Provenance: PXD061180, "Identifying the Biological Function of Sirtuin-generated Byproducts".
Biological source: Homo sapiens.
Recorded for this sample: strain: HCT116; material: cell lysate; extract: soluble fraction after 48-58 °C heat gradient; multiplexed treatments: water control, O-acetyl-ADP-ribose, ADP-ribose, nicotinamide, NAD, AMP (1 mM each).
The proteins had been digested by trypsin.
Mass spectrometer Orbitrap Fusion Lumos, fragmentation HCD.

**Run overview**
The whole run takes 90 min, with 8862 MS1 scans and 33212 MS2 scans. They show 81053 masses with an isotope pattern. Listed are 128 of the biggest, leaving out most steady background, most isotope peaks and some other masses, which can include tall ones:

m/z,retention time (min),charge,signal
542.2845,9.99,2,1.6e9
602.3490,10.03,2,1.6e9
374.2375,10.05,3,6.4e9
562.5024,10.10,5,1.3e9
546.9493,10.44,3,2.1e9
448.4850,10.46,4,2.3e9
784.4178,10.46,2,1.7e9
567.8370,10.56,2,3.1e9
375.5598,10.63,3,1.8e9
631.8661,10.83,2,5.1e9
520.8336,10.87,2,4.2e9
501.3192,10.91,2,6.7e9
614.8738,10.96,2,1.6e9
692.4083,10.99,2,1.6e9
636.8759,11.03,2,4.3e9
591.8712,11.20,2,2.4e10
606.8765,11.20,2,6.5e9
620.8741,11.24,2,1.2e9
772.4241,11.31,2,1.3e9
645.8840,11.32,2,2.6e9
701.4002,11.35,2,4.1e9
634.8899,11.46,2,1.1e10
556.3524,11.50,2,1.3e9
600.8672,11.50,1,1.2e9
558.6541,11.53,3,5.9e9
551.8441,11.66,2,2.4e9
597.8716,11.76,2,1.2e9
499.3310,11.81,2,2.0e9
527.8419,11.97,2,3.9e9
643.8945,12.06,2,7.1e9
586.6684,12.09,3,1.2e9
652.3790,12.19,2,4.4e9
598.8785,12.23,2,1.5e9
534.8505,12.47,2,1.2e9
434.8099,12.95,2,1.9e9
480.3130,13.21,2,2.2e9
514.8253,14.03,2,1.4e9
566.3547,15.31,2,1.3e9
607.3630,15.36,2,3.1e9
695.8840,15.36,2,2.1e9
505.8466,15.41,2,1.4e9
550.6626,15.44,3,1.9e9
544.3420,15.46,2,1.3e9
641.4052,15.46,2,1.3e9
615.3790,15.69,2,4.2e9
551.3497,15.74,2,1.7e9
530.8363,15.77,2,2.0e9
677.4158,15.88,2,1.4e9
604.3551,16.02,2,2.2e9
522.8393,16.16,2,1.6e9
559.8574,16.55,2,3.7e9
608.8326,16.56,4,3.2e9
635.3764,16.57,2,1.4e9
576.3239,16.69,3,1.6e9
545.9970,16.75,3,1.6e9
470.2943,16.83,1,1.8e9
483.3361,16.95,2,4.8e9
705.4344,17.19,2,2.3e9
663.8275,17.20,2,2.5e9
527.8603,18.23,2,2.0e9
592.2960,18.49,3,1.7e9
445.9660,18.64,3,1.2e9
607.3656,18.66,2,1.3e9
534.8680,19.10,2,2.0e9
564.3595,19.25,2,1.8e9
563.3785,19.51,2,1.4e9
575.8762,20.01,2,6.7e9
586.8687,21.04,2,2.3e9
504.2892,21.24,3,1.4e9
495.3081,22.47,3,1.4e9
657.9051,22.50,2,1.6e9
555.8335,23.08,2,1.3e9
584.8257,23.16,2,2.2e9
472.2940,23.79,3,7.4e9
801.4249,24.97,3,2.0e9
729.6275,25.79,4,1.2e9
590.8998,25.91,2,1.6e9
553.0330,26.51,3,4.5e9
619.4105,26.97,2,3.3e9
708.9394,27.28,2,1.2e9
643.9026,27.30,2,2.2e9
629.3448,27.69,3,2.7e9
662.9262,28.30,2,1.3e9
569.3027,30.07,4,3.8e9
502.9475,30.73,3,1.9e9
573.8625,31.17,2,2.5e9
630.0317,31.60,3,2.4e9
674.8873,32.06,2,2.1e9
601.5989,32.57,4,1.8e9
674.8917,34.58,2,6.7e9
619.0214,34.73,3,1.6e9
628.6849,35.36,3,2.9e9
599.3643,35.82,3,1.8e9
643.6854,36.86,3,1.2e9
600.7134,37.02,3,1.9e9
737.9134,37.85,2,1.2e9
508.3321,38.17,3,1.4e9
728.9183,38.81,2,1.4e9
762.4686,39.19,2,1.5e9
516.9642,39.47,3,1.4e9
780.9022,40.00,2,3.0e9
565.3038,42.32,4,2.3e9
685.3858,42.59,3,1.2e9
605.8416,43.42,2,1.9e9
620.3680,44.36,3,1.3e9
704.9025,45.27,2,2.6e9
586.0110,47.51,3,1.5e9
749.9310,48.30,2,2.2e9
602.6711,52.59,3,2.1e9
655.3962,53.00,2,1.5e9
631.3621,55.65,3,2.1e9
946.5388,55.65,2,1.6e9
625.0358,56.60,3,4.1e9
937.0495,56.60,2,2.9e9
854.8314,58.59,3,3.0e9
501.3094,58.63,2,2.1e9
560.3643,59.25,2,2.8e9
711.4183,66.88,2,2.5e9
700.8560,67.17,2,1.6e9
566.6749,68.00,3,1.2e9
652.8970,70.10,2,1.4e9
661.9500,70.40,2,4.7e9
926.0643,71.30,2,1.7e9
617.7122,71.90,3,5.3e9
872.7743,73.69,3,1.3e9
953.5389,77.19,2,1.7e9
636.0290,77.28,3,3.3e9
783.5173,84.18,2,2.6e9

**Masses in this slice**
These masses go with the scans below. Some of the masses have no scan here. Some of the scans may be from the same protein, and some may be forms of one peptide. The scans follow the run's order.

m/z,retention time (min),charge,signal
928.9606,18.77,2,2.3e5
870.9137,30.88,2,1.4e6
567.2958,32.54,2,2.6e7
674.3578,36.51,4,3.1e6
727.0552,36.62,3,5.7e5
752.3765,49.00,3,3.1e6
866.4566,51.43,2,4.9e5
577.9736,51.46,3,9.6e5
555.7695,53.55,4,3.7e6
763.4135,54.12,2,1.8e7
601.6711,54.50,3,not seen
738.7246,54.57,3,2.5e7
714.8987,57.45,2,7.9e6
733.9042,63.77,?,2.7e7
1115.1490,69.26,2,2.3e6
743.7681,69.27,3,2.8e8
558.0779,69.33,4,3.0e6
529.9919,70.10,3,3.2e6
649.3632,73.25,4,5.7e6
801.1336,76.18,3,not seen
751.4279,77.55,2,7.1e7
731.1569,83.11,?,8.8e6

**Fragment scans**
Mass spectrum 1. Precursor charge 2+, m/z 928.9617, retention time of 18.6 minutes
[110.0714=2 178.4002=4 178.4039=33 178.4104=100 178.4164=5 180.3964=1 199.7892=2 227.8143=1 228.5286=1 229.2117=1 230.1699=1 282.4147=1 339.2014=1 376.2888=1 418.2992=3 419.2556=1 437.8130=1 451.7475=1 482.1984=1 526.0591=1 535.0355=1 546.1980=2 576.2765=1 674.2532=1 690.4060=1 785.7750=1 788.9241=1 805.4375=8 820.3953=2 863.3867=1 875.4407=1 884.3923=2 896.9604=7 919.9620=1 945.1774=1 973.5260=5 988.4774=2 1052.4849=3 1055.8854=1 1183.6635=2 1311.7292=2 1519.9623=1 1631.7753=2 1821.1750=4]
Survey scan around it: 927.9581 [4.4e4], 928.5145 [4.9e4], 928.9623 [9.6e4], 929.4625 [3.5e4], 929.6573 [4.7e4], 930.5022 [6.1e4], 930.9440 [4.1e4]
Proposed peptide: [+304.2071]-LGQSDPAPLQHQM[+15.9949]D (90%)
Fragment annotation:
[110.0714=2(imm. H) 178.4002=4(none) 178.4039=33(none) 178.4104=100(none) 178.4164=5(none) 180.3964=1(none) 199.7892=2(none) 227.8143=1(none) 228.5286=1(none) 229.2117=1(none) 230.1699=1(none) 282.4147=1(none) 339.2014=1(none) 376.2888=1(none) 418.2992=3(b1) 419.2556=1(none) 437.8130=1(none) 451.7475=1(none) 482.1984=1(y4-CH4SO) 526.0591=1(none) 535.0355=1(none) 546.1980=2(y4) 576.2765=1(none) 674.2532=1(y5) 690.4060=1(b4) 785.7750=1(none) 788.9241=1(b12++) 805.4375=8(b5) 820.3953=2(y7-CH4SO) 863.3867=1(none) 875.4407=1(none) 884.3923=2(y7) 896.9604=7(p-CH4SO++) 919.9620=1(p-H2O++) 945.1774=1(none) 973.5260=5(b7) 988.4774=2(none) 1052.4849=3(y9) 1055.8854=1(none) 1183.6635=2(b9) 1311.7292=2(b10) 1519.9623=1(none) 1631.7753=2(none) 1821.1750=4(none)]

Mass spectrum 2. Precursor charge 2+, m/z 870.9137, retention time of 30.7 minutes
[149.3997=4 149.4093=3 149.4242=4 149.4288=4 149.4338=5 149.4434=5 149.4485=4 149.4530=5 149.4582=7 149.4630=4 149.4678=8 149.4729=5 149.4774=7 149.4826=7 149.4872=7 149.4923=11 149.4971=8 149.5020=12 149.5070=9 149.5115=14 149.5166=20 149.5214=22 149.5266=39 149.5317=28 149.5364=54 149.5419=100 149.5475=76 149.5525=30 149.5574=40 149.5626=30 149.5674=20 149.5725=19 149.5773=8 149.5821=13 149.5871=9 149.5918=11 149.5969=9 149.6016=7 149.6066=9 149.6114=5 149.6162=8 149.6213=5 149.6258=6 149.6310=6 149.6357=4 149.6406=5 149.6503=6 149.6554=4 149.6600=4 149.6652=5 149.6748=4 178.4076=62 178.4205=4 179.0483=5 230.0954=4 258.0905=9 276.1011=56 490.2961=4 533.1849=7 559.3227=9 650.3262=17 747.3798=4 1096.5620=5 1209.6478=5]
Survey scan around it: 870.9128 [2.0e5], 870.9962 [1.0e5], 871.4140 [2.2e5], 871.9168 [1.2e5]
Proposed peptide: [+304.2071]-GQC[+57.0215]PPPPGLPC[+57.0215]PC[+57.0215] (60%)
Fragment annotation:
[149.3997=4(none) 149.4093=3(none) 149.4242=4(none) 149.4288=4(none) 149.4338=5(none) 149.4434=5(none) 149.4485=4(none) 149.4530=5(none) 149.4582=7(none) 149.4630=4(none) 149.4678=8(none) 149.4729=5(none) 149.4774=7(none) 149.4826=7(none) 149.4872=7(none) 149.4923=11(none) 149.4971=8(none) 149.5020=12(none) 149.5070=9(none) 149.5115=14(none) 149.5166=20(none) 149.5214=22(none) 149.5266=39(none) 149.5317=28(none) 149.5364=54(none) 149.5419=100(none) 149.5475=76(none) 149.5525=30(none) 149.5574=40(none) 149.5626=30(none) 149.5674=20(none) 149.5725=19(none) 149.5773=8(none) 149.5821=13(none) 149.5871=9(none) 149.5918=11(none) 149.5969=9(none) 149.6016=7(none) 149.6066=9(none) 149.6114=5(none) 149.6162=8(none) 149.6213=5(none) 149.6258=6(none) 149.6310=6(none) 149.6357=4(none) 149.6406=5(none) 149.6503=6(none) 149.6554=4(none) 149.6600=4(none) 149.6652=5(none) 149.6748=4(none) 178.4076=62(none) 178.4205=4(none) 179.0483=5(y1) 230.0954=4(none) 258.0905=9(y2-H2O) 276.1011=56(y2) 490.2961=4(b2) 533.1849=7(y4) 559.3227=9(none) 650.3262=17(b3) 747.3798=4(b4) 1096.5620=5(none) 1209.6478=5(none)]

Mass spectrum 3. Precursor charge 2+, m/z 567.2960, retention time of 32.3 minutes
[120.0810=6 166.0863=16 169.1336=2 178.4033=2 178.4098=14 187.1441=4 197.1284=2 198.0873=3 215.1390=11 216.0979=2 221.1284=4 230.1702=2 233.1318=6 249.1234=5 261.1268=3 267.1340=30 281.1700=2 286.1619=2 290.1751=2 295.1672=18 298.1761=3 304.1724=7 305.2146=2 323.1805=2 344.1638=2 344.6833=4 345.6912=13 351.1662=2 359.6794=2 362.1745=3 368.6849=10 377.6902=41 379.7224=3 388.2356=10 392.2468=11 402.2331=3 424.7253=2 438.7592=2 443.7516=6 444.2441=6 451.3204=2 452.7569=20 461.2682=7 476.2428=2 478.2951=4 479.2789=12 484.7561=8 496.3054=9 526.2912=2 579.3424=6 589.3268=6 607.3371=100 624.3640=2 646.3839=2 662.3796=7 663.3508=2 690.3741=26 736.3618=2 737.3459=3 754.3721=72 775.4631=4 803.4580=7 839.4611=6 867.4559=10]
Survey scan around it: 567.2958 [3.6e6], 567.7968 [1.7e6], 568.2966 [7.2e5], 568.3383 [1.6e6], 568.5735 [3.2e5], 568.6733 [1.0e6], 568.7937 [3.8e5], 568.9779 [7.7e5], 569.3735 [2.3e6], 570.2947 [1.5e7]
Proposed peptide: [+304.2071]-SSQM[+15.9949]ITF (99%)
Fragment annotation:
[120.0810=6(imm. F) 166.0863=16(y1) 169.1336=2(none) 178.4033=2(none) 178.4098=14(none) 187.1441=4(int. IT-CO) 197.1284=2(int. IT-H2O) 198.0873=3(int. SQ-H2O) 215.1390=11(int. IT) 216.0979=2(int. SQ) 221.1284=4(none) 230.1702=2(none) 233.1318=6(int. M[+15.9949]I-CO) 249.1234=5(y2-H2O) 261.1268=3(int. M[+15.9949]I) 267.1340=30(y2) 281.1700=2(none) 286.1619=2(none) 290.1751=2(none) 295.1672=18(none) 298.1761=3(none) 304.1724=7(none) 305.2146=2(tag ion) 323.1805=2(none) 344.1638=2(int. M[+15.9949]IT-H2O) 344.6833=4(none) 345.6912=13(none) 351.1662=2(none) 359.6794=2(none) 362.1745=3(int. M[+15.9949]IT) 368.6849=10(none) 377.6902=41(none) 379.7224=3(none) 388.2356=10(none) 392.2468=11(b1) 402.2331=3(none) 424.7253=2(none) 438.7592=2(none) 443.7516=6(none) 444.2441=6(none) 451.3204=2(none) 452.7569=20(none) 461.2682=7(b2-H2O) 476.2428=2(none) 478.2951=4(none) 479.2789=12(b2) 484.7561=8(none) 496.3054=9(none) 526.2912=2(none) 579.3424=6(a3) 589.3268=6(b3-H2O) 607.3371=100(b3) 624.3640=2(none) 646.3839=2(none) 662.3796=7(none) 663.3508=2(none) 690.3741=26(b4-CH4SO) 736.3618=2(b4-H2O) 737.3459=3(b4-NH3) 754.3721=72(b4) 775.4631=4(none) 803.4580=7(b5-CH4SO) 839.4611=6(a5) 867.4559=10(b5)]

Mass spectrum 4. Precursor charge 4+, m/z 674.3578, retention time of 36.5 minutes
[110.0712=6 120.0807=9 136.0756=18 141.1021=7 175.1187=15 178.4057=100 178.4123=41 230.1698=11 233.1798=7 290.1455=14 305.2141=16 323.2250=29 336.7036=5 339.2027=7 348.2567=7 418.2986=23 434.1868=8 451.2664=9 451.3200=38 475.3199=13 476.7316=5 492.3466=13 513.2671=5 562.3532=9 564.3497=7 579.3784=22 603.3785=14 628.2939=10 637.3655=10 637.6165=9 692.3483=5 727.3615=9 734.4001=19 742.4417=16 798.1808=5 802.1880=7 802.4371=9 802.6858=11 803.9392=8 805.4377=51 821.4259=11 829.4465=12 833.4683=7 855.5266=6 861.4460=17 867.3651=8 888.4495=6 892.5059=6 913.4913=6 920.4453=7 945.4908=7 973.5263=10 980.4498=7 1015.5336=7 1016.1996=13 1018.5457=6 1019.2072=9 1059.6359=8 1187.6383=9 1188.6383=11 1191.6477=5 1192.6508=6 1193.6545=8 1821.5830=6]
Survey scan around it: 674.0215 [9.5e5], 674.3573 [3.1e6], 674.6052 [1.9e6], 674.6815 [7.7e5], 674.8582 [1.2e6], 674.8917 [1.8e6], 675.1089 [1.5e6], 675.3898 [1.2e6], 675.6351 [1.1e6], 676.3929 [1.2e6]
Against scan 1, the neutral mass is about 837.49 Da heavier. Recurring here: scan 1's b1, b5 and b7.
Proposed peptide: [+304.2071]-LGQSDPAPLQHQ[+0.9840]M[+15.9949]DIYQK[+304.2071] (90%) or [+304.2071]-LGQSDPAPLQ[+0.9840]HQM[+15.9949]DIYQK[+304.2071] (5%)
The peaks do not settle the modification site.
Fragment annotation (first sequence):
[110.0712=6(imm. H) 120.0807=9(none) 136.0756=18(imm. Y) 141.1021=7(none) 175.1187=15(none) 178.4057=100(none) 178.4123=41(none) 230.1698=11(none) 233.1798=7(none) 290.1455=14(none) 305.2141=16(tag ion) 323.2250=29(none) 336.7036=5(none) 339.2027=7(int. PLQ) 348.2567=7(none) 418.2986=23(b1) 434.1868=8(none) 451.2664=9(none) 451.3200=38(y1) 475.3199=13(b2) 476.7316=5(none) 492.3466=13(none) 513.2671=5(none) 562.3532=9(y2-NH3) 564.3497=7(none) 579.3784=22(y2) 603.3785=14(b3) 628.2939=10(none) 637.3655=10(none) 637.6165=9(none) 692.3483=5(y8++) 727.3615=9(none) 734.4001=19(none) 742.4417=16(y3) 798.1808=5(none) 802.1880=7(none) 802.4371=9(none) 802.6858=11(none) 803.9392=8(none) 805.4377=51(b5) 821.4259=11(none) 829.4465=12(y11-CH4SO++) 833.4683=7(none) 855.5266=6(y4) 861.4460=17(y11++) 867.3651=8(none) 888.4495=6(y12-NH3++) 892.5059=6(none) 913.4913=6(y13-CH4SO++) 920.4453=7(b14++) 945.4908=7(y13++) 973.5263=10(b7) 980.4498=7(none) 1015.5336=7(none) 1016.1996=13(none) 1018.5457=6(none) 1019.2072=9(none) 1059.6359=8(none) 1187.6383=9(none) 1188.6383=11(none) 1191.6477=5(none) 1192.6508=6(none) 1193.6545=8(none) 1821.5830=6(none)]

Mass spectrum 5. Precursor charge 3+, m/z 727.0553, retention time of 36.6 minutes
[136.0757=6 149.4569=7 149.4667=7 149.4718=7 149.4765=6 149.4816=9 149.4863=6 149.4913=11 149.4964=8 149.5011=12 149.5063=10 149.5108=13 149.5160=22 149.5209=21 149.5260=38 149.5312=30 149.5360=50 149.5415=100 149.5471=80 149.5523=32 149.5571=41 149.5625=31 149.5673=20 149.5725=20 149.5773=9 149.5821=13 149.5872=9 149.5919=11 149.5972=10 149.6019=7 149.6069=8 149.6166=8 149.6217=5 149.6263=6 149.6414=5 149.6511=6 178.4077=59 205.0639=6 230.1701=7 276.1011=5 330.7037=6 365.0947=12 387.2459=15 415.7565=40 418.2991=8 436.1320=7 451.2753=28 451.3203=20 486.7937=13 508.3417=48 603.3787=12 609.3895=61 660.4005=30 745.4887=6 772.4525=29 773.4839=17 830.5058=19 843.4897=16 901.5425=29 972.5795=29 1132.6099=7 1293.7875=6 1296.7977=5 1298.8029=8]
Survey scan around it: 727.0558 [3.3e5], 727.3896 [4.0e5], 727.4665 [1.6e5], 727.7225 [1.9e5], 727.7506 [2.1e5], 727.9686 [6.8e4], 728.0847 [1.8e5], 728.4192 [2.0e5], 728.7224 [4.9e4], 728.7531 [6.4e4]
Proposed peptide: [+304.2071]-LGQGLGAAC[+57.0215]GM[+15.9949]AYTGK[+304.2071] (99%)
Fragment annotation:
[136.0757=6(imm. Y) 149.4569=7(none) 149.4667=7(none) 149.4718=7(none) 149.4765=6(none) 149.4816=9(none) 149.4863=6(none) 149.4913=11(none) 149.4964=8(none) 149.5011=12(none) 149.5063=10(none) 149.5108=13(none) 149.5160=22(none) 149.5209=21(none) 149.5260=38(none) 149.5312=30(none) 149.5360=50(none) 149.5415=100(none) 149.5471=80(none) 149.5523=32(none) 149.5571=41(none) 149.5625=31(none) 149.5673=20(none) 149.5725=20(none) 149.5773=9(none) 149.5821=13(none) 149.5872=9(none) 149.5919=11(none) 149.5972=10(none) 149.6019=7(none) 149.6069=8(none) 149.6166=8(none) 149.6217=5(none) 149.6263=6(none) 149.6414=5(none) 149.6511=6(none) 178.4077=59(none) 205.0639=6(none) 230.1701=7(none) 276.1011=5(int. GM[+15.9949]A) 330.7037=6(none) 365.0947=12(int. C[+57.0215]GM[+15.9949]) 387.2459=15(none) 415.7565=40(none) 418.2991=8(b1) 436.1320=7(int. AC[+57.0215]GM[+15.9949]) 451.2753=28(none) 451.3203=20(y1) 486.7937=13(none) 508.3417=48(y2) 603.3787=12(b3) 609.3895=61(y3) 660.4005=30(b4) 745.4887=6(a5) 772.4525=29(y4) 773.4839=17(b5) 830.5058=19(b6) 843.4897=16(y5) 901.5425=29(b7) 972.5795=29(b8) 1132.6099=7(b9) 1293.7875=6(none) 1296.7977=5(none) 1298.8029=8(none)]

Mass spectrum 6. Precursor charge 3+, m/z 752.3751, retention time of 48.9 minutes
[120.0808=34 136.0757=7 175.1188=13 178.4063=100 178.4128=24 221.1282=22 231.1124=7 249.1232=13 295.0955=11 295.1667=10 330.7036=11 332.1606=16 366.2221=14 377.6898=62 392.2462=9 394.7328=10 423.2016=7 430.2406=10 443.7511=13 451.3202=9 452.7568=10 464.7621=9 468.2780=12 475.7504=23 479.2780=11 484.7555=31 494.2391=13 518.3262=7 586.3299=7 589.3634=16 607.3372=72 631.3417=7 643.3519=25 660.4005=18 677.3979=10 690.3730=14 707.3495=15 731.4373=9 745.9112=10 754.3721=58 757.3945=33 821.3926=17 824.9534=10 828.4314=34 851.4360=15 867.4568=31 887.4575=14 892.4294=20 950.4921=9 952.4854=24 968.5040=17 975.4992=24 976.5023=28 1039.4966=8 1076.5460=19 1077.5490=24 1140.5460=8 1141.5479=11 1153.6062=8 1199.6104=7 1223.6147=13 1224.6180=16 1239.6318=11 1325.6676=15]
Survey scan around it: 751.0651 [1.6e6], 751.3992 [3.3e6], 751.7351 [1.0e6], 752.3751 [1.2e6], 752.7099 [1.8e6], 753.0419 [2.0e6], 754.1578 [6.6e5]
Compared with scan 3, the neutral mass is about 1121.53 Da heavier. The peaks in common include scan 3's b1, b2, b3, b4 and b5.
Proposed peptide: [+304.2071]-SSQM[+15.9949]ITFTFANGGVATM[+15.9949]R (99%)
Fragment annotation:
[120.0808=34(imm. F) 136.0757=7(none) 175.1188=13(y1) 178.4063=100(none) 178.4128=24(none) 221.1282=22(none) 231.1124=7(none) 249.1232=13(none) 295.0955=11(none) 295.1667=10(none) 330.7036=11(none) 332.1606=16(none) 366.2221=14(none) 377.6898=62(none) 392.2462=9(b1) 394.7328=10(none) 423.2016=7(y3) 430.2406=10(y4-CH4SO) 443.7511=13(none) 451.3202=9(none) 452.7568=10(none) 464.7621=9(none) 468.2780=12(none) 475.7504=23(none) 479.2780=11(b2) 484.7555=31(none) 494.2391=13(y4) 518.3262=7(none) 586.3299=7(y6-CH4SO) 589.3634=16(none) 607.3372=72(b3) 631.3417=7(none) 643.3519=25(y7-CH4SO) 660.4005=18(none) 677.3979=10(none) 690.3730=14(b4-CH4SO) 707.3495=15(y7) 731.4373=9(none) 745.9112=10(none) 754.3721=58(b4) 757.3945=33(y8-CH4SO) 821.3926=17(y8) 824.9534=10(none) 828.4314=34(y9-CH4SO) 851.4360=15(none) 867.4568=31(b5) 887.4575=14(none) 892.4294=20(y9) 950.4921=9(b6-H2O) 952.4854=24(none) 968.5040=17(b6) 975.4992=24(y10-CH4SO) 976.5023=28(y10-CH4SO M+1) 1039.4966=8(y10) 1076.5460=19(y11-CH4SO) 1077.5490=24(y11-CH4SO M+1) 1140.5460=8(y11) 1141.5479=11(y11 M+1) 1153.6062=8(none) 1199.6104=7(none) 1223.6147=13(y12-CH4SO) 1224.6180=16(y12-CH4SO M+1) 1239.6318=11(none) 1325.6676=15(none)]

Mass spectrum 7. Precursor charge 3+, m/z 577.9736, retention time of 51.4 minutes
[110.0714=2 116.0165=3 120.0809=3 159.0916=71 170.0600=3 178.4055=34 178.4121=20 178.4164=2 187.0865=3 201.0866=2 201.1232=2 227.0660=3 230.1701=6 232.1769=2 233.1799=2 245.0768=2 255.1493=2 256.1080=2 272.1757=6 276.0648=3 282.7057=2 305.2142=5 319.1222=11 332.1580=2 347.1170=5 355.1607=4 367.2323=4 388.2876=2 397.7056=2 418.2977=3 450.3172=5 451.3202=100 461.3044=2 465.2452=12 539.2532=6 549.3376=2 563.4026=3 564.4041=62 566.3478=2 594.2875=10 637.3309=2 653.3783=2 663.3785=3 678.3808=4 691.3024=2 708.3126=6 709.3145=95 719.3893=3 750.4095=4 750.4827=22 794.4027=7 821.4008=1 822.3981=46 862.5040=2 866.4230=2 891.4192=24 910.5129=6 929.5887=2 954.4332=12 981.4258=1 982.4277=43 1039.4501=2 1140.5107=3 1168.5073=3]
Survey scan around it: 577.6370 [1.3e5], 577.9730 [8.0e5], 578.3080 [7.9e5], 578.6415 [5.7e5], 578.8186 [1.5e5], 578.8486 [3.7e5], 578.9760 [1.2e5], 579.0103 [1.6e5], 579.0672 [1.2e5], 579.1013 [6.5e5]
Proposed peptide: [+304.2071]-C[+57.0215]EDIC[+57.0215]WIK[+304.2071] (99%)
Fragment annotation:
[110.0714=2(none) 116.0165=3(none) 120.0809=3(none) 159.0916=71(imm. W) 170.0600=3(none) 178.4055=34(none) 178.4121=20(none) 178.4164=2(none) 187.0865=3(none) 201.0866=2(none) 201.1232=2(none) 227.0660=3(int. ED-H2O) 230.1701=6(none) 232.1769=2(none) 233.1799=2(none) 245.0768=2(int. ED) 255.1493=2(none) 256.1080=2(none) 272.1757=6(none) 276.0648=3(none) 282.7057=2(y2++) 305.2142=5(tag ion) 319.1222=11(int. C[+57.0215]W-CO) 332.1580=2(none) 347.1170=5(int. C[+57.0215]W) 355.1607=4(none) 367.2323=4(y3-NH3++) 388.2876=2(none) 397.7056=2(none) 418.2977=3(none) 450.3172=5(none) 451.3202=100(y1) 461.3044=2(none) 465.2452=12(b1) 539.2532=6(none) 549.3376=2(none) 563.4026=3(none) 564.4041=62(y2) 566.3478=2(none) 594.2875=10(b2) 637.3309=2(none) 653.3783=2(none) 663.3785=3(none) 678.3808=4(none) 691.3024=2(b3-H2O) 708.3126=6(none) 709.3145=95(b3) 719.3893=3(none) 750.4095=4(none) 750.4827=22(y3) 794.4027=7(a4) 821.4008=1(none) 822.3981=46(b4) 862.5040=2(none) 866.4230=2(none) 891.4192=24(none) 910.5129=6(y4) 929.5887=2(none) 954.4332=12(a5) 981.4258=1(none) 982.4277=43(b5) 1039.4501=2(none) 1140.5107=3(a6) 1168.5073=3(b6)]

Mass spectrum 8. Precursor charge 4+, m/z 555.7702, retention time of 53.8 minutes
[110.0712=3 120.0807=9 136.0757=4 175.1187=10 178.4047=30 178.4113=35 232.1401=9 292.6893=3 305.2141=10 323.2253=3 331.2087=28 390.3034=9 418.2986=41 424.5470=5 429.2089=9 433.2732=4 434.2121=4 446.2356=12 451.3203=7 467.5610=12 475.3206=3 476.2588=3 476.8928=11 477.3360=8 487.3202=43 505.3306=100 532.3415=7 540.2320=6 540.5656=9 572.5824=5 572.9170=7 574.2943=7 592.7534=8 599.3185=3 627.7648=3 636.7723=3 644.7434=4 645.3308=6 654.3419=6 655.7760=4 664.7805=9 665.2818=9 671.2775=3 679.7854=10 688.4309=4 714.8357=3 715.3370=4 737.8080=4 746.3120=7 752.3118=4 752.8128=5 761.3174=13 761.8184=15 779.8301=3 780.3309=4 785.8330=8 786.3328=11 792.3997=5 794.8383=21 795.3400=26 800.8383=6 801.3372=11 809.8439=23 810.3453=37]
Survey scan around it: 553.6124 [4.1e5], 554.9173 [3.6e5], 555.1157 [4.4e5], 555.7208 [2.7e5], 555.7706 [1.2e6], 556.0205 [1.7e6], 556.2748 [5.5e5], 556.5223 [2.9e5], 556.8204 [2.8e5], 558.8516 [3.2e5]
Proposed peptide: none found

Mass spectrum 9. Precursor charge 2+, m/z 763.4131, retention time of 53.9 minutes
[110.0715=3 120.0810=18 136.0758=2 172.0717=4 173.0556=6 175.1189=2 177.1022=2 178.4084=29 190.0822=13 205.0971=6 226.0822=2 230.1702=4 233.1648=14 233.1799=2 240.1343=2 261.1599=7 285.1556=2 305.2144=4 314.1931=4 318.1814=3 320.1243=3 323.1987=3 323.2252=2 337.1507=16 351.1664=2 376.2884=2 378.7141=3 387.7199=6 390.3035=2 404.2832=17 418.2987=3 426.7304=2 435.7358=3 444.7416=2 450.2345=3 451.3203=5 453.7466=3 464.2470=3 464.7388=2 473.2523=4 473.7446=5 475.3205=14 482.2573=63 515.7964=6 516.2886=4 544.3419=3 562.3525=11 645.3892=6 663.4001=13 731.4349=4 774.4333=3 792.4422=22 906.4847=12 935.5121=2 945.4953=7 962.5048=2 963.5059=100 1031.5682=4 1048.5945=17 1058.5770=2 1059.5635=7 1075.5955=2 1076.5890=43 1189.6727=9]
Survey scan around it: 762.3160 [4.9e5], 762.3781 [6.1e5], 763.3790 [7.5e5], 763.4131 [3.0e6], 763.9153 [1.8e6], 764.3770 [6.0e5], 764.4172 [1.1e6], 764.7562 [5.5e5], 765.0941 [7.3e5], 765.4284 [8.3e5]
Proposed peptide: [+304.2071]-VASTENGIIFGN (99%)
Fragment annotation:
[110.0715=3(none) 120.0810=18(imm. F) 136.0758=2(none) 172.0717=4(y2-H2O) 173.0556=6(y2-NH3) 175.1189=2(none) 177.1022=2(int. FG-CO) 178.4084=29(none) 190.0822=13(y2) 205.0971=6(int. FG) 226.0822=2(none) 230.1702=4(none) 233.1648=14(int. IF-CO) 233.1799=2(none) 240.1343=2(none) 261.1599=7(int. IF) 285.1556=2(int. NGI) 305.2144=4(tag ion) 314.1931=4(none) 318.1814=3(int. IFG) 320.1243=3(y3-NH3) 323.1987=3(none) 323.2252=2(none) 337.1507=16(y3) 351.1664=2(none) 376.2884=2(a1) 378.7141=3(none) 387.7199=6(none) 390.3035=2(none) 404.2832=17(b1) 418.2987=3(none) 426.7304=2(none) 435.7358=3(none) 444.7416=2(none) 450.2345=3(y4) 451.3203=5(none) 453.7466=3(none) 464.2470=3(none) 464.7388=2(none) 473.2523=4(none) 473.7446=5(none) 475.3205=14(b2) 482.2573=63(none) 515.7964=6(none) 516.2886=4(none) 544.3419=3(b3-H2O) 562.3525=11(b3) 645.3892=6(b4-H2O) 663.4001=13(b4) 731.4349=4(none) 774.4333=3(b5-H2O) 792.4422=22(b5) 906.4847=12(b6) 935.5121=2(a7) 945.4953=7(b7-H2O) 962.5048=2(none) 963.5059=100(b7) 1031.5682=4(none) 1048.5945=17(a8) 1058.5770=2(b8-H2O) 1059.5635=7(b8-NH3) 1075.5955=2(none) 1076.5890=43(b8) 1189.6727=9(b9)]

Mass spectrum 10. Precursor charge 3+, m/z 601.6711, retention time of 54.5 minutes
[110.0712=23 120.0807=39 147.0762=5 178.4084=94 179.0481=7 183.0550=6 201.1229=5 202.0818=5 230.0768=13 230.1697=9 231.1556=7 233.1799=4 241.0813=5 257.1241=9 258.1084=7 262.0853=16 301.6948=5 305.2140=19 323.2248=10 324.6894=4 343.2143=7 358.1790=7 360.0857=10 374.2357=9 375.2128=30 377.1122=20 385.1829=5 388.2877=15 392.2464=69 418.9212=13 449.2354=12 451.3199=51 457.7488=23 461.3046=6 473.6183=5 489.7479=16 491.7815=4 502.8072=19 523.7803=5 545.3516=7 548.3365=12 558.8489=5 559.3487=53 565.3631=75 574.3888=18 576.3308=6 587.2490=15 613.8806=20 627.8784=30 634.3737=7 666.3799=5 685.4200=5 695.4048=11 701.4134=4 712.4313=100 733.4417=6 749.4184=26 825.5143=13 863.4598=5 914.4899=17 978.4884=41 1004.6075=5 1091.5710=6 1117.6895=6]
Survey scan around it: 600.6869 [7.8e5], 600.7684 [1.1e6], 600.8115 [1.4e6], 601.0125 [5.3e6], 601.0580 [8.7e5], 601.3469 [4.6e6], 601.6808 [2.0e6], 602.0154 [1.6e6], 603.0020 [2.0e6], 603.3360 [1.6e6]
Proposed peptide: [+304.2071]-SPLM[+15.9949]NDIFNK[+304.2071] (99%)
Fragment annotation:
[110.0712=23(none) 120.0807=39(imm. F) 147.0762=5(none) 178.4084=94(none) 179.0481=7(none) 183.0550=6(none) 201.1229=5(none) 202.0818=5(int. ND-CO) 230.0768=13(int. ND) 230.1697=9(none) 231.1556=7(none) 233.1799=4(none) 241.0813=5(none) 257.1241=9(none) 258.1084=7(none) 262.0853=16(int. M[+15.9949]N) 301.6948=5(none) 305.2140=19(tag ion) 323.2248=10(none) 324.6894=4(none) 343.2143=7(none) 358.1790=7(int. PLM[+15.9949]) 360.0857=10(none) 374.2357=9(none) 375.2128=30(none) 377.1122=20(int. M[+15.9949]ND) 385.1829=5(none) 388.2877=15(none) 392.2464=69(b1) 418.9212=13(none) 449.2354=12(none) 451.3199=51(y1) 457.7488=23(none) 461.3046=6(a2) 473.6183=5(none) 489.7479=16(none) 491.7815=4(none) 502.8072=19(none) 523.7803=5(none) 545.3516=7(none) 548.3365=12(y2-NH3) 558.8489=5(none) 559.3487=53(none) 565.3631=75(y2) 574.3888=18(a3) 576.3308=6(none) 587.2490=15(int. PLM[+15.9949]ND) 613.8806=20(none) 627.8784=30(none) 634.3737=7(none) 666.3799=5(none) 685.4200=5(b4-CH4SO) 695.4048=11(y3-NH3) 701.4134=4(none) 712.4313=100(y3) 733.4417=6(none) 749.4184=26(b4) 825.5143=13(y4) 863.4598=5(b5) 914.4899=17(b6-CH4SO) 978.4884=41(b6) 1004.6075=5(none) 1091.5710=6(b7) 1117.6895=6(none)]

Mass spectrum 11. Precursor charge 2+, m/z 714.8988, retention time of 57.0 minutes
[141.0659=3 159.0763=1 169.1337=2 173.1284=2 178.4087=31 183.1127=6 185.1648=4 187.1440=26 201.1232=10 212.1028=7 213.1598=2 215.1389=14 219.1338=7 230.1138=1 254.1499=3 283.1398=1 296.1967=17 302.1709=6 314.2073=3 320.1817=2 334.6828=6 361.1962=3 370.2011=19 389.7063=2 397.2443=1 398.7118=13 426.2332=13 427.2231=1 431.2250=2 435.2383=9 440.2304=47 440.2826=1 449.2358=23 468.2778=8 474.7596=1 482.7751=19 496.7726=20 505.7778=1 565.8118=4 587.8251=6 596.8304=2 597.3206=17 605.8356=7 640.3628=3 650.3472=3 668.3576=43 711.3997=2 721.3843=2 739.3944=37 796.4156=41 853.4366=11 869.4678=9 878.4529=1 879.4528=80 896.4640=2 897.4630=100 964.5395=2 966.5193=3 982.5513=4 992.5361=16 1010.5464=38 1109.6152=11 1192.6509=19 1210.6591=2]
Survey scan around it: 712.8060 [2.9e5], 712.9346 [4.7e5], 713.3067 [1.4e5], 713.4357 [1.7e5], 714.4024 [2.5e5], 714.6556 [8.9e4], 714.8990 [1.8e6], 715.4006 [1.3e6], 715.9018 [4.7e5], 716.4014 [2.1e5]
Proposed peptide: [+304.2071]-YEAAGTLVTLS (99%)
Fragment annotation:
[141.0659=3(int. GT-H2O) 159.0763=1(int. GT) 169.1337=2(none) 173.1284=2(none) 178.4087=31(none) 183.1127=6(none) 185.1648=4(int. LV-CO) 187.1440=26(int. TL-CO) 201.1232=10(y2-H2O) 212.1028=7(int. AGT-H2O) 213.1598=2(int. LV) 215.1389=14(int. TL) 219.1338=7(y2) 230.1138=1(int. AGT) 254.1499=3(none) 283.1398=1(none) 296.1967=17(int. TLV-H2O) 302.1709=6(y3-H2O) 314.2073=3(int. TLV) 320.1817=2(y3) 334.6828=6(none) 361.1962=3(none) 370.2011=19(none) 389.7063=2(none) 397.2443=1(none) 398.7118=13(none) 426.2332=13(none) 427.2231=1(none) 431.2250=2(none) 435.2383=9(none) 440.2304=47(none) 440.2826=1(a1) 449.2358=23(none) 468.2778=8(b1) 474.7596=1(none) 482.7751=19(none) 496.7726=20(none) 505.7778=1(none) 565.8118=4(none) 587.8251=6(none) 596.8304=2(none) 597.3206=17(b2) 605.8356=7(none) 640.3628=3(a3) 650.3472=3(b3-H2O) 668.3576=43(b3) 711.3997=2(a4) 721.3843=2(b4-H2O) 739.3944=37(b4) 796.4156=41(b5) 853.4366=11(none) 869.4678=9(a6) 878.4529=1(none) 879.4528=80(b6-H2O) 896.4640=2(none) 897.4630=100(b6) 964.5395=2(none) 966.5193=3(none) 982.5513=4(a7) 992.5361=16(b7-H2O) 1010.5464=38(b7) 1109.6152=11(b8) 1192.6509=19(b9-H2O) 1210.6591=2(b9)]

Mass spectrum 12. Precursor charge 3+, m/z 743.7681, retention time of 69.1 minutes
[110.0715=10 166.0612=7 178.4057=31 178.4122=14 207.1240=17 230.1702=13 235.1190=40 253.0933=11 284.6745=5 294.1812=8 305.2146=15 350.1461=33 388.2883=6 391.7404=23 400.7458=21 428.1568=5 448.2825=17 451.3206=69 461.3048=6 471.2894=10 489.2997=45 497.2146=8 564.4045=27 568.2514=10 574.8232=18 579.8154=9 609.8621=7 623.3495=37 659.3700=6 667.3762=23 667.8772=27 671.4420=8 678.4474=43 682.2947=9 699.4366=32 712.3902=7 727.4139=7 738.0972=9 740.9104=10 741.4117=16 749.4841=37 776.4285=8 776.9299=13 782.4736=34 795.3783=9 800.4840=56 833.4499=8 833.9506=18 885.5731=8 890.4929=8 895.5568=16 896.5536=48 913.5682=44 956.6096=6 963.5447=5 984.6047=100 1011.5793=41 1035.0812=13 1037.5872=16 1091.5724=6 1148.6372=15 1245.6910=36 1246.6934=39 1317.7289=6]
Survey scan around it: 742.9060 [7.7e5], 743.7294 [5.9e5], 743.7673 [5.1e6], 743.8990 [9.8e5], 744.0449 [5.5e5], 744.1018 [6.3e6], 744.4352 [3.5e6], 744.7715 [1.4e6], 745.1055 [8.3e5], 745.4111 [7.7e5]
Proposed peptide: [+304.2071]-PSPLTLAPHDFANIK[+304.2071] (99%)
Fragment annotation:
[110.0715=10(imm. H) 166.0612=7(none) 178.4057=31(none) 178.4122=14(none) 207.1240=17(int. PH-CO) 230.1702=13(none) 235.1190=40(int. PH) 253.0933=11(int. HD) 284.6745=5(none) 294.1812=8(none) 305.2146=15(tag ion) 350.1461=33(int. PHD) 388.2883=6(none) 391.7404=23(none) 400.7458=21(none) 428.1568=5(none) 448.2825=17(none) 451.3206=69(y1) 461.3048=6(a2) 471.2894=10(b2-H2O) 489.2997=45(b2) 497.2146=8(int. PHDF) 564.4045=27(y2) 568.2514=10(int. PHDFA) 574.8232=18(y7++) 579.8154=9(none) 609.8621=7(b9++) 623.3495=37(y8++) 659.3700=6(none) 667.3762=23(b10++) 667.8772=27(b10++ M+1) 671.4420=8(a4) 678.4474=43(y3) 682.2947=9(int. PHDFAN) 699.4366=32(b4) 712.3902=7(none) 727.4139=7(none) 738.0972=9(p-NH3+++) 740.9104=10(b11++) 741.4117=16(b11++ M+1) 749.4841=37(y4) 776.4285=8(b12++) 776.9299=13(b12++ M+1) 782.4736=34(b5-H2O) 795.3783=9(none) 800.4840=56(b5) 833.4499=8(b13++) 833.9506=18(none) 885.5731=8(a6) 890.4929=8(none) 895.5568=16(b6-H2O) 896.5536=48(y5) 913.5682=44(b6) 956.6096=6(a7) 963.5447=5(none) 984.6047=100(b7) 1011.5793=41(y6) 1035.0812=13(none) 1037.5872=16(none) 1091.5724=6(none) 1148.6372=15(y7) 1245.6910=36(y8) 1246.6934=39(y8 M+1) 1317.7289=6(none)]

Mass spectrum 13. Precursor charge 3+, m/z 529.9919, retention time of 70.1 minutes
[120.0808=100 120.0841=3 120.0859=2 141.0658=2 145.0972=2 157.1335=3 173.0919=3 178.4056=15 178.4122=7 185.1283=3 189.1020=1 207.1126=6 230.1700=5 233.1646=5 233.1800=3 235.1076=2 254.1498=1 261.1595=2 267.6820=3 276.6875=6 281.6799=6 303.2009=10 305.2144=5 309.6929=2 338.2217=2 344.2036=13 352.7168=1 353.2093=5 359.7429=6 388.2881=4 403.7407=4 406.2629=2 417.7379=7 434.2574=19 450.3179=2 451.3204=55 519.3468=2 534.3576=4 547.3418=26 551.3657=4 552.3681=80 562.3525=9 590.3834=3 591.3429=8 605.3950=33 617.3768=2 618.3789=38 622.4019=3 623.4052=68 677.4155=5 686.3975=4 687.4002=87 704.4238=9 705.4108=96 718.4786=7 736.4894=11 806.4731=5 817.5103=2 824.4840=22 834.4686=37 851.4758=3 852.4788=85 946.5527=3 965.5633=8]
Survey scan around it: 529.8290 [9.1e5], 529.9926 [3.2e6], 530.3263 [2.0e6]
Proposed peptide: [+304.2071]-ELASFLATK[+304.2071] (99%)
Fragment annotation:
[120.0808=100(imm. F) 120.0841=3(none) 120.0859=2(none) 141.0658=2(none) 145.0972=2(int. AT-CO) 157.1335=3(int. LA-CO) 173.0919=3(int. AT) 178.4056=15(none) 178.4122=7(none) 185.1283=3(int. LA) 189.1020=1(none) 207.1126=6(int. SF-CO) 230.1700=5(none) 233.1646=5(int. FL-CO) 233.1800=3(none) 235.1076=2(int. SF) 254.1498=1(none) 261.1595=2(int. FL) 267.6820=3(y2-H2O++) 276.6875=6(y2++) 281.6799=6(none) 303.2009=10(y3-H2O++) 305.2144=5(tag ion) 309.6929=2(none) 338.2217=2(none) 344.2036=13(none) 352.7168=1(none) 353.2093=5(none) 359.7429=6(y4-H2O++) 388.2881=4(none) 403.7407=4(none) 406.2629=2(a1) 417.7379=7(none) 434.2574=19(b1) 450.3179=2(none) 451.3204=55(y1) 519.3468=2(a2) 534.3576=4(y2-H2O) 547.3418=26(b2) 551.3657=4(none) 552.3681=80(y2) 562.3525=9(none) 590.3834=3(a3) 591.3429=8(none) 605.3950=33(y3-H2O) 617.3768=2(none) 618.3789=38(b3) 622.4019=3(none) 623.4052=68(y3) 677.4155=5(a4) 686.3975=4(none) 687.4002=87(b4-H2O) 704.4238=9(none) 705.4108=96(b4) 718.4786=7(y4-H2O) 736.4894=11(y4) 806.4731=5(none) 817.5103=2(none) 824.4840=22(a5) 834.4686=37(b5-H2O) 851.4758=3(none) 852.4788=85(b5) 946.5527=3(none) 965.5633=8(b6)]

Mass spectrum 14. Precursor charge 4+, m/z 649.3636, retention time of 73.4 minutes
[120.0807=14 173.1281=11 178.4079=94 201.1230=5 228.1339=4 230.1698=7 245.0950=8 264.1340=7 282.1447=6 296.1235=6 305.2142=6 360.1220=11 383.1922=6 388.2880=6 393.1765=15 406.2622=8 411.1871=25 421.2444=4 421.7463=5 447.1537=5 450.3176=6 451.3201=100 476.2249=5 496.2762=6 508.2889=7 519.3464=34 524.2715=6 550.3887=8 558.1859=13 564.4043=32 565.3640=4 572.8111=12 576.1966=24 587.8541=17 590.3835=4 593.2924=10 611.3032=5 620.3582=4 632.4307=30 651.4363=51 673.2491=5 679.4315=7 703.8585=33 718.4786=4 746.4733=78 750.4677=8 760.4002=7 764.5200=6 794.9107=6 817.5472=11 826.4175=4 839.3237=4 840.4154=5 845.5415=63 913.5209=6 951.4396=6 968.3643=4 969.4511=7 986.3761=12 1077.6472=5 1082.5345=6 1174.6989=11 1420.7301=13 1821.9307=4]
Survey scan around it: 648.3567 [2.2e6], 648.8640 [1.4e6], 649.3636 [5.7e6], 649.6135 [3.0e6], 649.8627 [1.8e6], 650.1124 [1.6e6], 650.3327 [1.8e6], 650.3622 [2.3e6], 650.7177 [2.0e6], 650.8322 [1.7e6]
Proposed peptide: [+304.2071]-TLINVPM[+15.9949]DSEPPSEISLK[+304.2071] (95%)
Fragment annotation:
[120.0807=14(none) 173.1281=11(int. IS-CO) 178.4079=94(none) 201.1230=5(int. IS) 228.1339=4(int. IN) 230.1698=7(none) 245.0950=8(int. PM[+15.9949]) 264.1340=7(int. PPS-H2O) 282.1447=6(int. PPS) 296.1235=6(none) 305.2142=6(tag ion) 360.1220=11(int. PM[+15.9949]D) 383.1922=6(none) 388.2880=6(none) 393.1765=15(none) 406.2622=8(b1) 411.1871=25(int. SEPP) 421.2444=4(none) 421.7463=5(none) 447.1537=5(int. PM[+15.9949]DS) 450.3176=6(none) 451.3201=100(y1) 476.2249=5(none) 496.2762=6(none) 508.2889=7(none) 519.3464=34(b2) 524.2715=6(int. PPSEI) 550.3887=8(none) 558.1859=13(none) 564.4043=32(y2) 565.3640=4(none) 572.8111=12(none) 576.1966=24(int. PM[+15.9949]DSE) 587.8541=17(y8++) 590.3835=4(none) 593.2924=10(none) 611.3032=5(int. PPSEIS) 620.3582=4(none) 632.4307=30(b3) 651.4363=51(y3) 673.2491=5(int. PM[+15.9949]DSEP) 679.4315=7(none) 703.8585=33(none) 718.4786=4(a4) 746.4733=78(b4) 750.4677=8(none) 760.4002=7(none) 764.5200=6(y4) 794.9107=6(none) 817.5472=11(a5) 826.4175=4(none) 839.3237=4(none) 840.4154=5(none) 845.5415=63(b5) 913.5209=6(none) 951.4396=6(none) 968.3643=4(none) 969.4511=7(none) 986.3761=12(none) 1077.6472=5(y7) 1082.5345=6(none) 1174.6989=11(y8) 1420.7301=13(b10) 1821.9307=4(none)]

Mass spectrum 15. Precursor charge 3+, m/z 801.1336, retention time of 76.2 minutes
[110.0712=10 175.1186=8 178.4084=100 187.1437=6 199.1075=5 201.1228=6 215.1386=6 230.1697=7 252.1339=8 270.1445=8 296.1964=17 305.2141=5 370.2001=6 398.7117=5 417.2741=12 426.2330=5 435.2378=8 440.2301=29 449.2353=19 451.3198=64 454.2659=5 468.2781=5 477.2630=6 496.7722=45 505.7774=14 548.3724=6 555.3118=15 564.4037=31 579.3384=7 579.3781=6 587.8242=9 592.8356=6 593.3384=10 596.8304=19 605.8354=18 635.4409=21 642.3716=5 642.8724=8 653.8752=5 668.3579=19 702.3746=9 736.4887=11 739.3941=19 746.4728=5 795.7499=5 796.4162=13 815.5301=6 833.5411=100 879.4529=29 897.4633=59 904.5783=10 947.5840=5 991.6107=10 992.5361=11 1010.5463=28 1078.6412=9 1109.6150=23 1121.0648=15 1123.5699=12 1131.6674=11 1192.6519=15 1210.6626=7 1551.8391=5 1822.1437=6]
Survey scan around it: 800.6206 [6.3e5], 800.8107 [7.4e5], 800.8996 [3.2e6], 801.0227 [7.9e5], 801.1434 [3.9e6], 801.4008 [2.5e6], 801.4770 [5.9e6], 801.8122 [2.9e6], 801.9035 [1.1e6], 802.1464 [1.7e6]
Against scan 11, the neutral mass is about 972.60 Da heavier. The peaks in common include scan 11's b1, b3, b4, b5, b6, b7, b8 and b9.
Proposed peptide: [+304.2071]-YEAAGTLVTLSSAPTAIK[+304.2071] (99%)
Fragment annotation:
[110.0712=10(none) 175.1186=8(none) 178.4084=100(none) 187.1437=6(int. TL-CO) 199.1075=5(int. PT) 201.1228=6(int. VT) 215.1386=6(int. TL) 230.1697=7(none) 252.1339=8(int. APT-H2O) 270.1445=8(int. APT) 296.1964=17(none) 305.2141=5(tag ion) 370.2001=6(none) 398.7117=5(none) 417.2741=12(y5++) 426.2330=5(none) 435.2378=8(none) 440.2301=29(none) 449.2353=19(none) 451.3198=64(y1) 454.2659=5(none) 468.2781=5(b1) 477.2630=6(none) 496.7722=45(none) 505.7774=14(none) 548.3724=6(none) 555.3118=15(none) 564.4037=31(y2) 579.3384=7(none) 579.3781=6(none) 587.8242=9(none) 592.8356=6(none) 593.3384=10(none) 596.8304=19(none) 605.8354=18(none) 635.4409=21(y3) 642.3716=5(none) 642.8724=8(none) 653.8752=5(none) 668.3579=19(b3) 702.3746=9(none) 736.4887=11(y4) 739.3941=19(b4) 746.4728=5(none) 795.7499=5(none) 796.4162=13(b5) 815.5301=6(y5-H2O) 833.5411=100(y5) 879.4529=29(b6-H2O) 897.4633=59(b6) 904.5783=10(y6) 947.5840=5(none) 991.6107=10(y7) 992.5361=11(b7-H2O) 1010.5463=28(b7) 1078.6412=9(y8) 1109.6150=23(b8) 1121.0648=15(none) 1123.5699=12(none) 1131.6674=11(none) 1192.6519=15(b9-H2O) 1210.6626=7(b9) 1551.8391=5(none) 1822.1437=6(none)]

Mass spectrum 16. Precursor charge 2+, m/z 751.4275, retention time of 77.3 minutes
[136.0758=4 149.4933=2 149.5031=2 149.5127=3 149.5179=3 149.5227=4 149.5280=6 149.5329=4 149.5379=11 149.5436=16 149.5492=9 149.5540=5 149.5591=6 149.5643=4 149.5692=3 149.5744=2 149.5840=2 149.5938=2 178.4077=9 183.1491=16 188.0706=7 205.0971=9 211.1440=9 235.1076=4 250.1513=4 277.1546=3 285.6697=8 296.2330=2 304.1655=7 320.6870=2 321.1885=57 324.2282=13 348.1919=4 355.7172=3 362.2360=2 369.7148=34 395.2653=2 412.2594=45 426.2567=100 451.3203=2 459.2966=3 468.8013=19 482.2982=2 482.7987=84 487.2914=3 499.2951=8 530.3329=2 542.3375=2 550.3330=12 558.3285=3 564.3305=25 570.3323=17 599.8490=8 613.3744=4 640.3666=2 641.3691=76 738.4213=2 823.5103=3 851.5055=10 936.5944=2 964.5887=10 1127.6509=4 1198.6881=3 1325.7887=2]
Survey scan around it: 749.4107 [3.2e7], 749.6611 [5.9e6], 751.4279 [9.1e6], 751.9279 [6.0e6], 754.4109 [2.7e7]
Proposed peptide: [+304.2071]-GHAAPILYAVW (99%)
Fragment annotation:
[136.0758=4(imm. Y) 149.4933=2(none) 149.5031=2(none) 149.5127=3(none) 149.5179=3(none) 149.5227=4(none) 149.5280=6(none) 149.5329=4(none) 149.5379=11(none) 149.5436=16(none) 149.5492=9(none) 149.5540=5(none) 149.5591=6(none) 149.5643=4(none) 149.5692=3(none) 149.5744=2(none) 149.5840=2(none) 149.5938=2(none) 178.4077=9(none) 183.1491=16(int. PI-CO) 188.0706=7(none) 205.0971=9(y1) 211.1440=9(int. PI) 235.1076=4(int. YA) 250.1513=4(none) 277.1546=3(int. LY) 285.6697=8(none) 296.2330=2(none) 304.1655=7(y2) 320.6870=2(none) 321.1885=57(none) 324.2282=13(int. PIL) 348.1919=4(int. LYA) 355.7172=3(none) 362.2360=2(b1) 369.7148=34(b5++) 395.2653=2(int. APIL) 412.2594=45(none) 426.2567=100(b6++) 451.3203=2(none) 459.2966=3(none) 468.8013=19(none) 482.2982=2(none) 482.7987=84(b7++) 487.2914=3(int. PILY) 499.2951=8(b2) 530.3329=2(none) 542.3375=2(a3) 550.3330=12(none) 558.3285=3(int. PILYA) 564.3305=25(b8++) 570.3323=17(b3) 599.8490=8(b9++) 613.3744=4(a4) 640.3666=2(none) 641.3691=76(b4) 738.4213=2(b5) 823.5103=3(a6) 851.5055=10(b6) 936.5944=2(a7) 964.5887=10(b7) 1127.6509=4(b8) 1198.6881=3(b9) 1325.7887=2(none)]

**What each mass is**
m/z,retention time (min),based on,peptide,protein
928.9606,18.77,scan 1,[+304.2071]-LGQSDPAPLQHQM[+15.9949]D,TKT
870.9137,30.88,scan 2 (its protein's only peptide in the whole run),[+304.2071]-GQC[+57.0215]PPPPGLPC[+57.0215]PC[+57.0215] (uncertain),"CD320, if the peptide is right (rests on one peptide)"
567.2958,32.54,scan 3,[+304.2071]-SSQM[+15.9949]ITF,PGM2
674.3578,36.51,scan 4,[+304.2071]-LGQSDPAPLQHQ[+0.9840]M[+15.9949]DIYQK[+304.2071] (site uncertain),TKT
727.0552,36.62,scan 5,[+304.2071]-LGQGLGAAC[+57.0215]GM[+15.9949]AYTGK[+304.2071],TKT
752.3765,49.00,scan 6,[+304.2071]-SSQM[+15.9949]ITFTFANGGVATM[+15.9949]R,PGM2
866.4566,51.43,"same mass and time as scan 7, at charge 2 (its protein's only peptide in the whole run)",[+304.2071]-C[+57.0215]EDIC[+57.0215]WIK[+304.2071],METTL14 (rests on one peptide)
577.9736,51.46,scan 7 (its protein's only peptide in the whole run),[+304.2071]-C[+57.0215]EDIC[+57.0215]WIK[+304.2071],METTL14 (rests on one peptide)
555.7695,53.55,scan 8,unknown,-
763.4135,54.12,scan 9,[+304.2071]-VASTENGIIFGN,COPB1
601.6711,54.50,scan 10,[+304.2071]-SPLM[+15.9949]NDIFNK[+304.2071],COPB1
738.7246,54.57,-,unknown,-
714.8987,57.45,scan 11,[+304.2071]-YEAAGTLVTLS,COPB1
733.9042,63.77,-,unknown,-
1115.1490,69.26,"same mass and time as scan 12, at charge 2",[+304.2071]-PSPLTLAPHDFANIK[+304.2071],COPB1
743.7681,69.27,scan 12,[+304.2071]-PSPLTLAPHDFANIK[+304.2071],COPB1
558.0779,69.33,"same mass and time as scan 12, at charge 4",[+304.2071]-PSPLTLAPHDFANIK[+304.2071],COPB1
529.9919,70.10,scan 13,[+304.2071]-ELASFLATK[+304.2071],PGM2
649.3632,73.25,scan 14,[+304.2071]-TLINVPM[+15.9949]DSEPPSEISLK[+304.2071],COPB1
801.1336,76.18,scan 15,[+304.2071]-YEAAGTLVTLSSAPTAIK[+304.2071],COPB1
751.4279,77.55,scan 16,[+304.2071]-GHAAPILYAVW,TKT
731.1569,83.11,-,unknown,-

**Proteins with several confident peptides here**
- Scans 1, 4, 5 and 16: 4 peptides of Transketolase (TKT, P29401). These scans cover residues 76-86, 125-140 and 187-204 of its 623 residues.
- Scans 3, 6 and 13: 3 peptides of Phosphopentomutase (PGM2, Q96G03). These scans cover residues 449-457 and 541-558 of its 612 residues.
- Scans 9, 10, 11, 12, 14 and 15: 6 peptides of Coatomer subunit beta (COPB1, P53618). These scans cover residues 10-27, 262-279, 624-633, 772-786 and 791-802 of its 953 residues.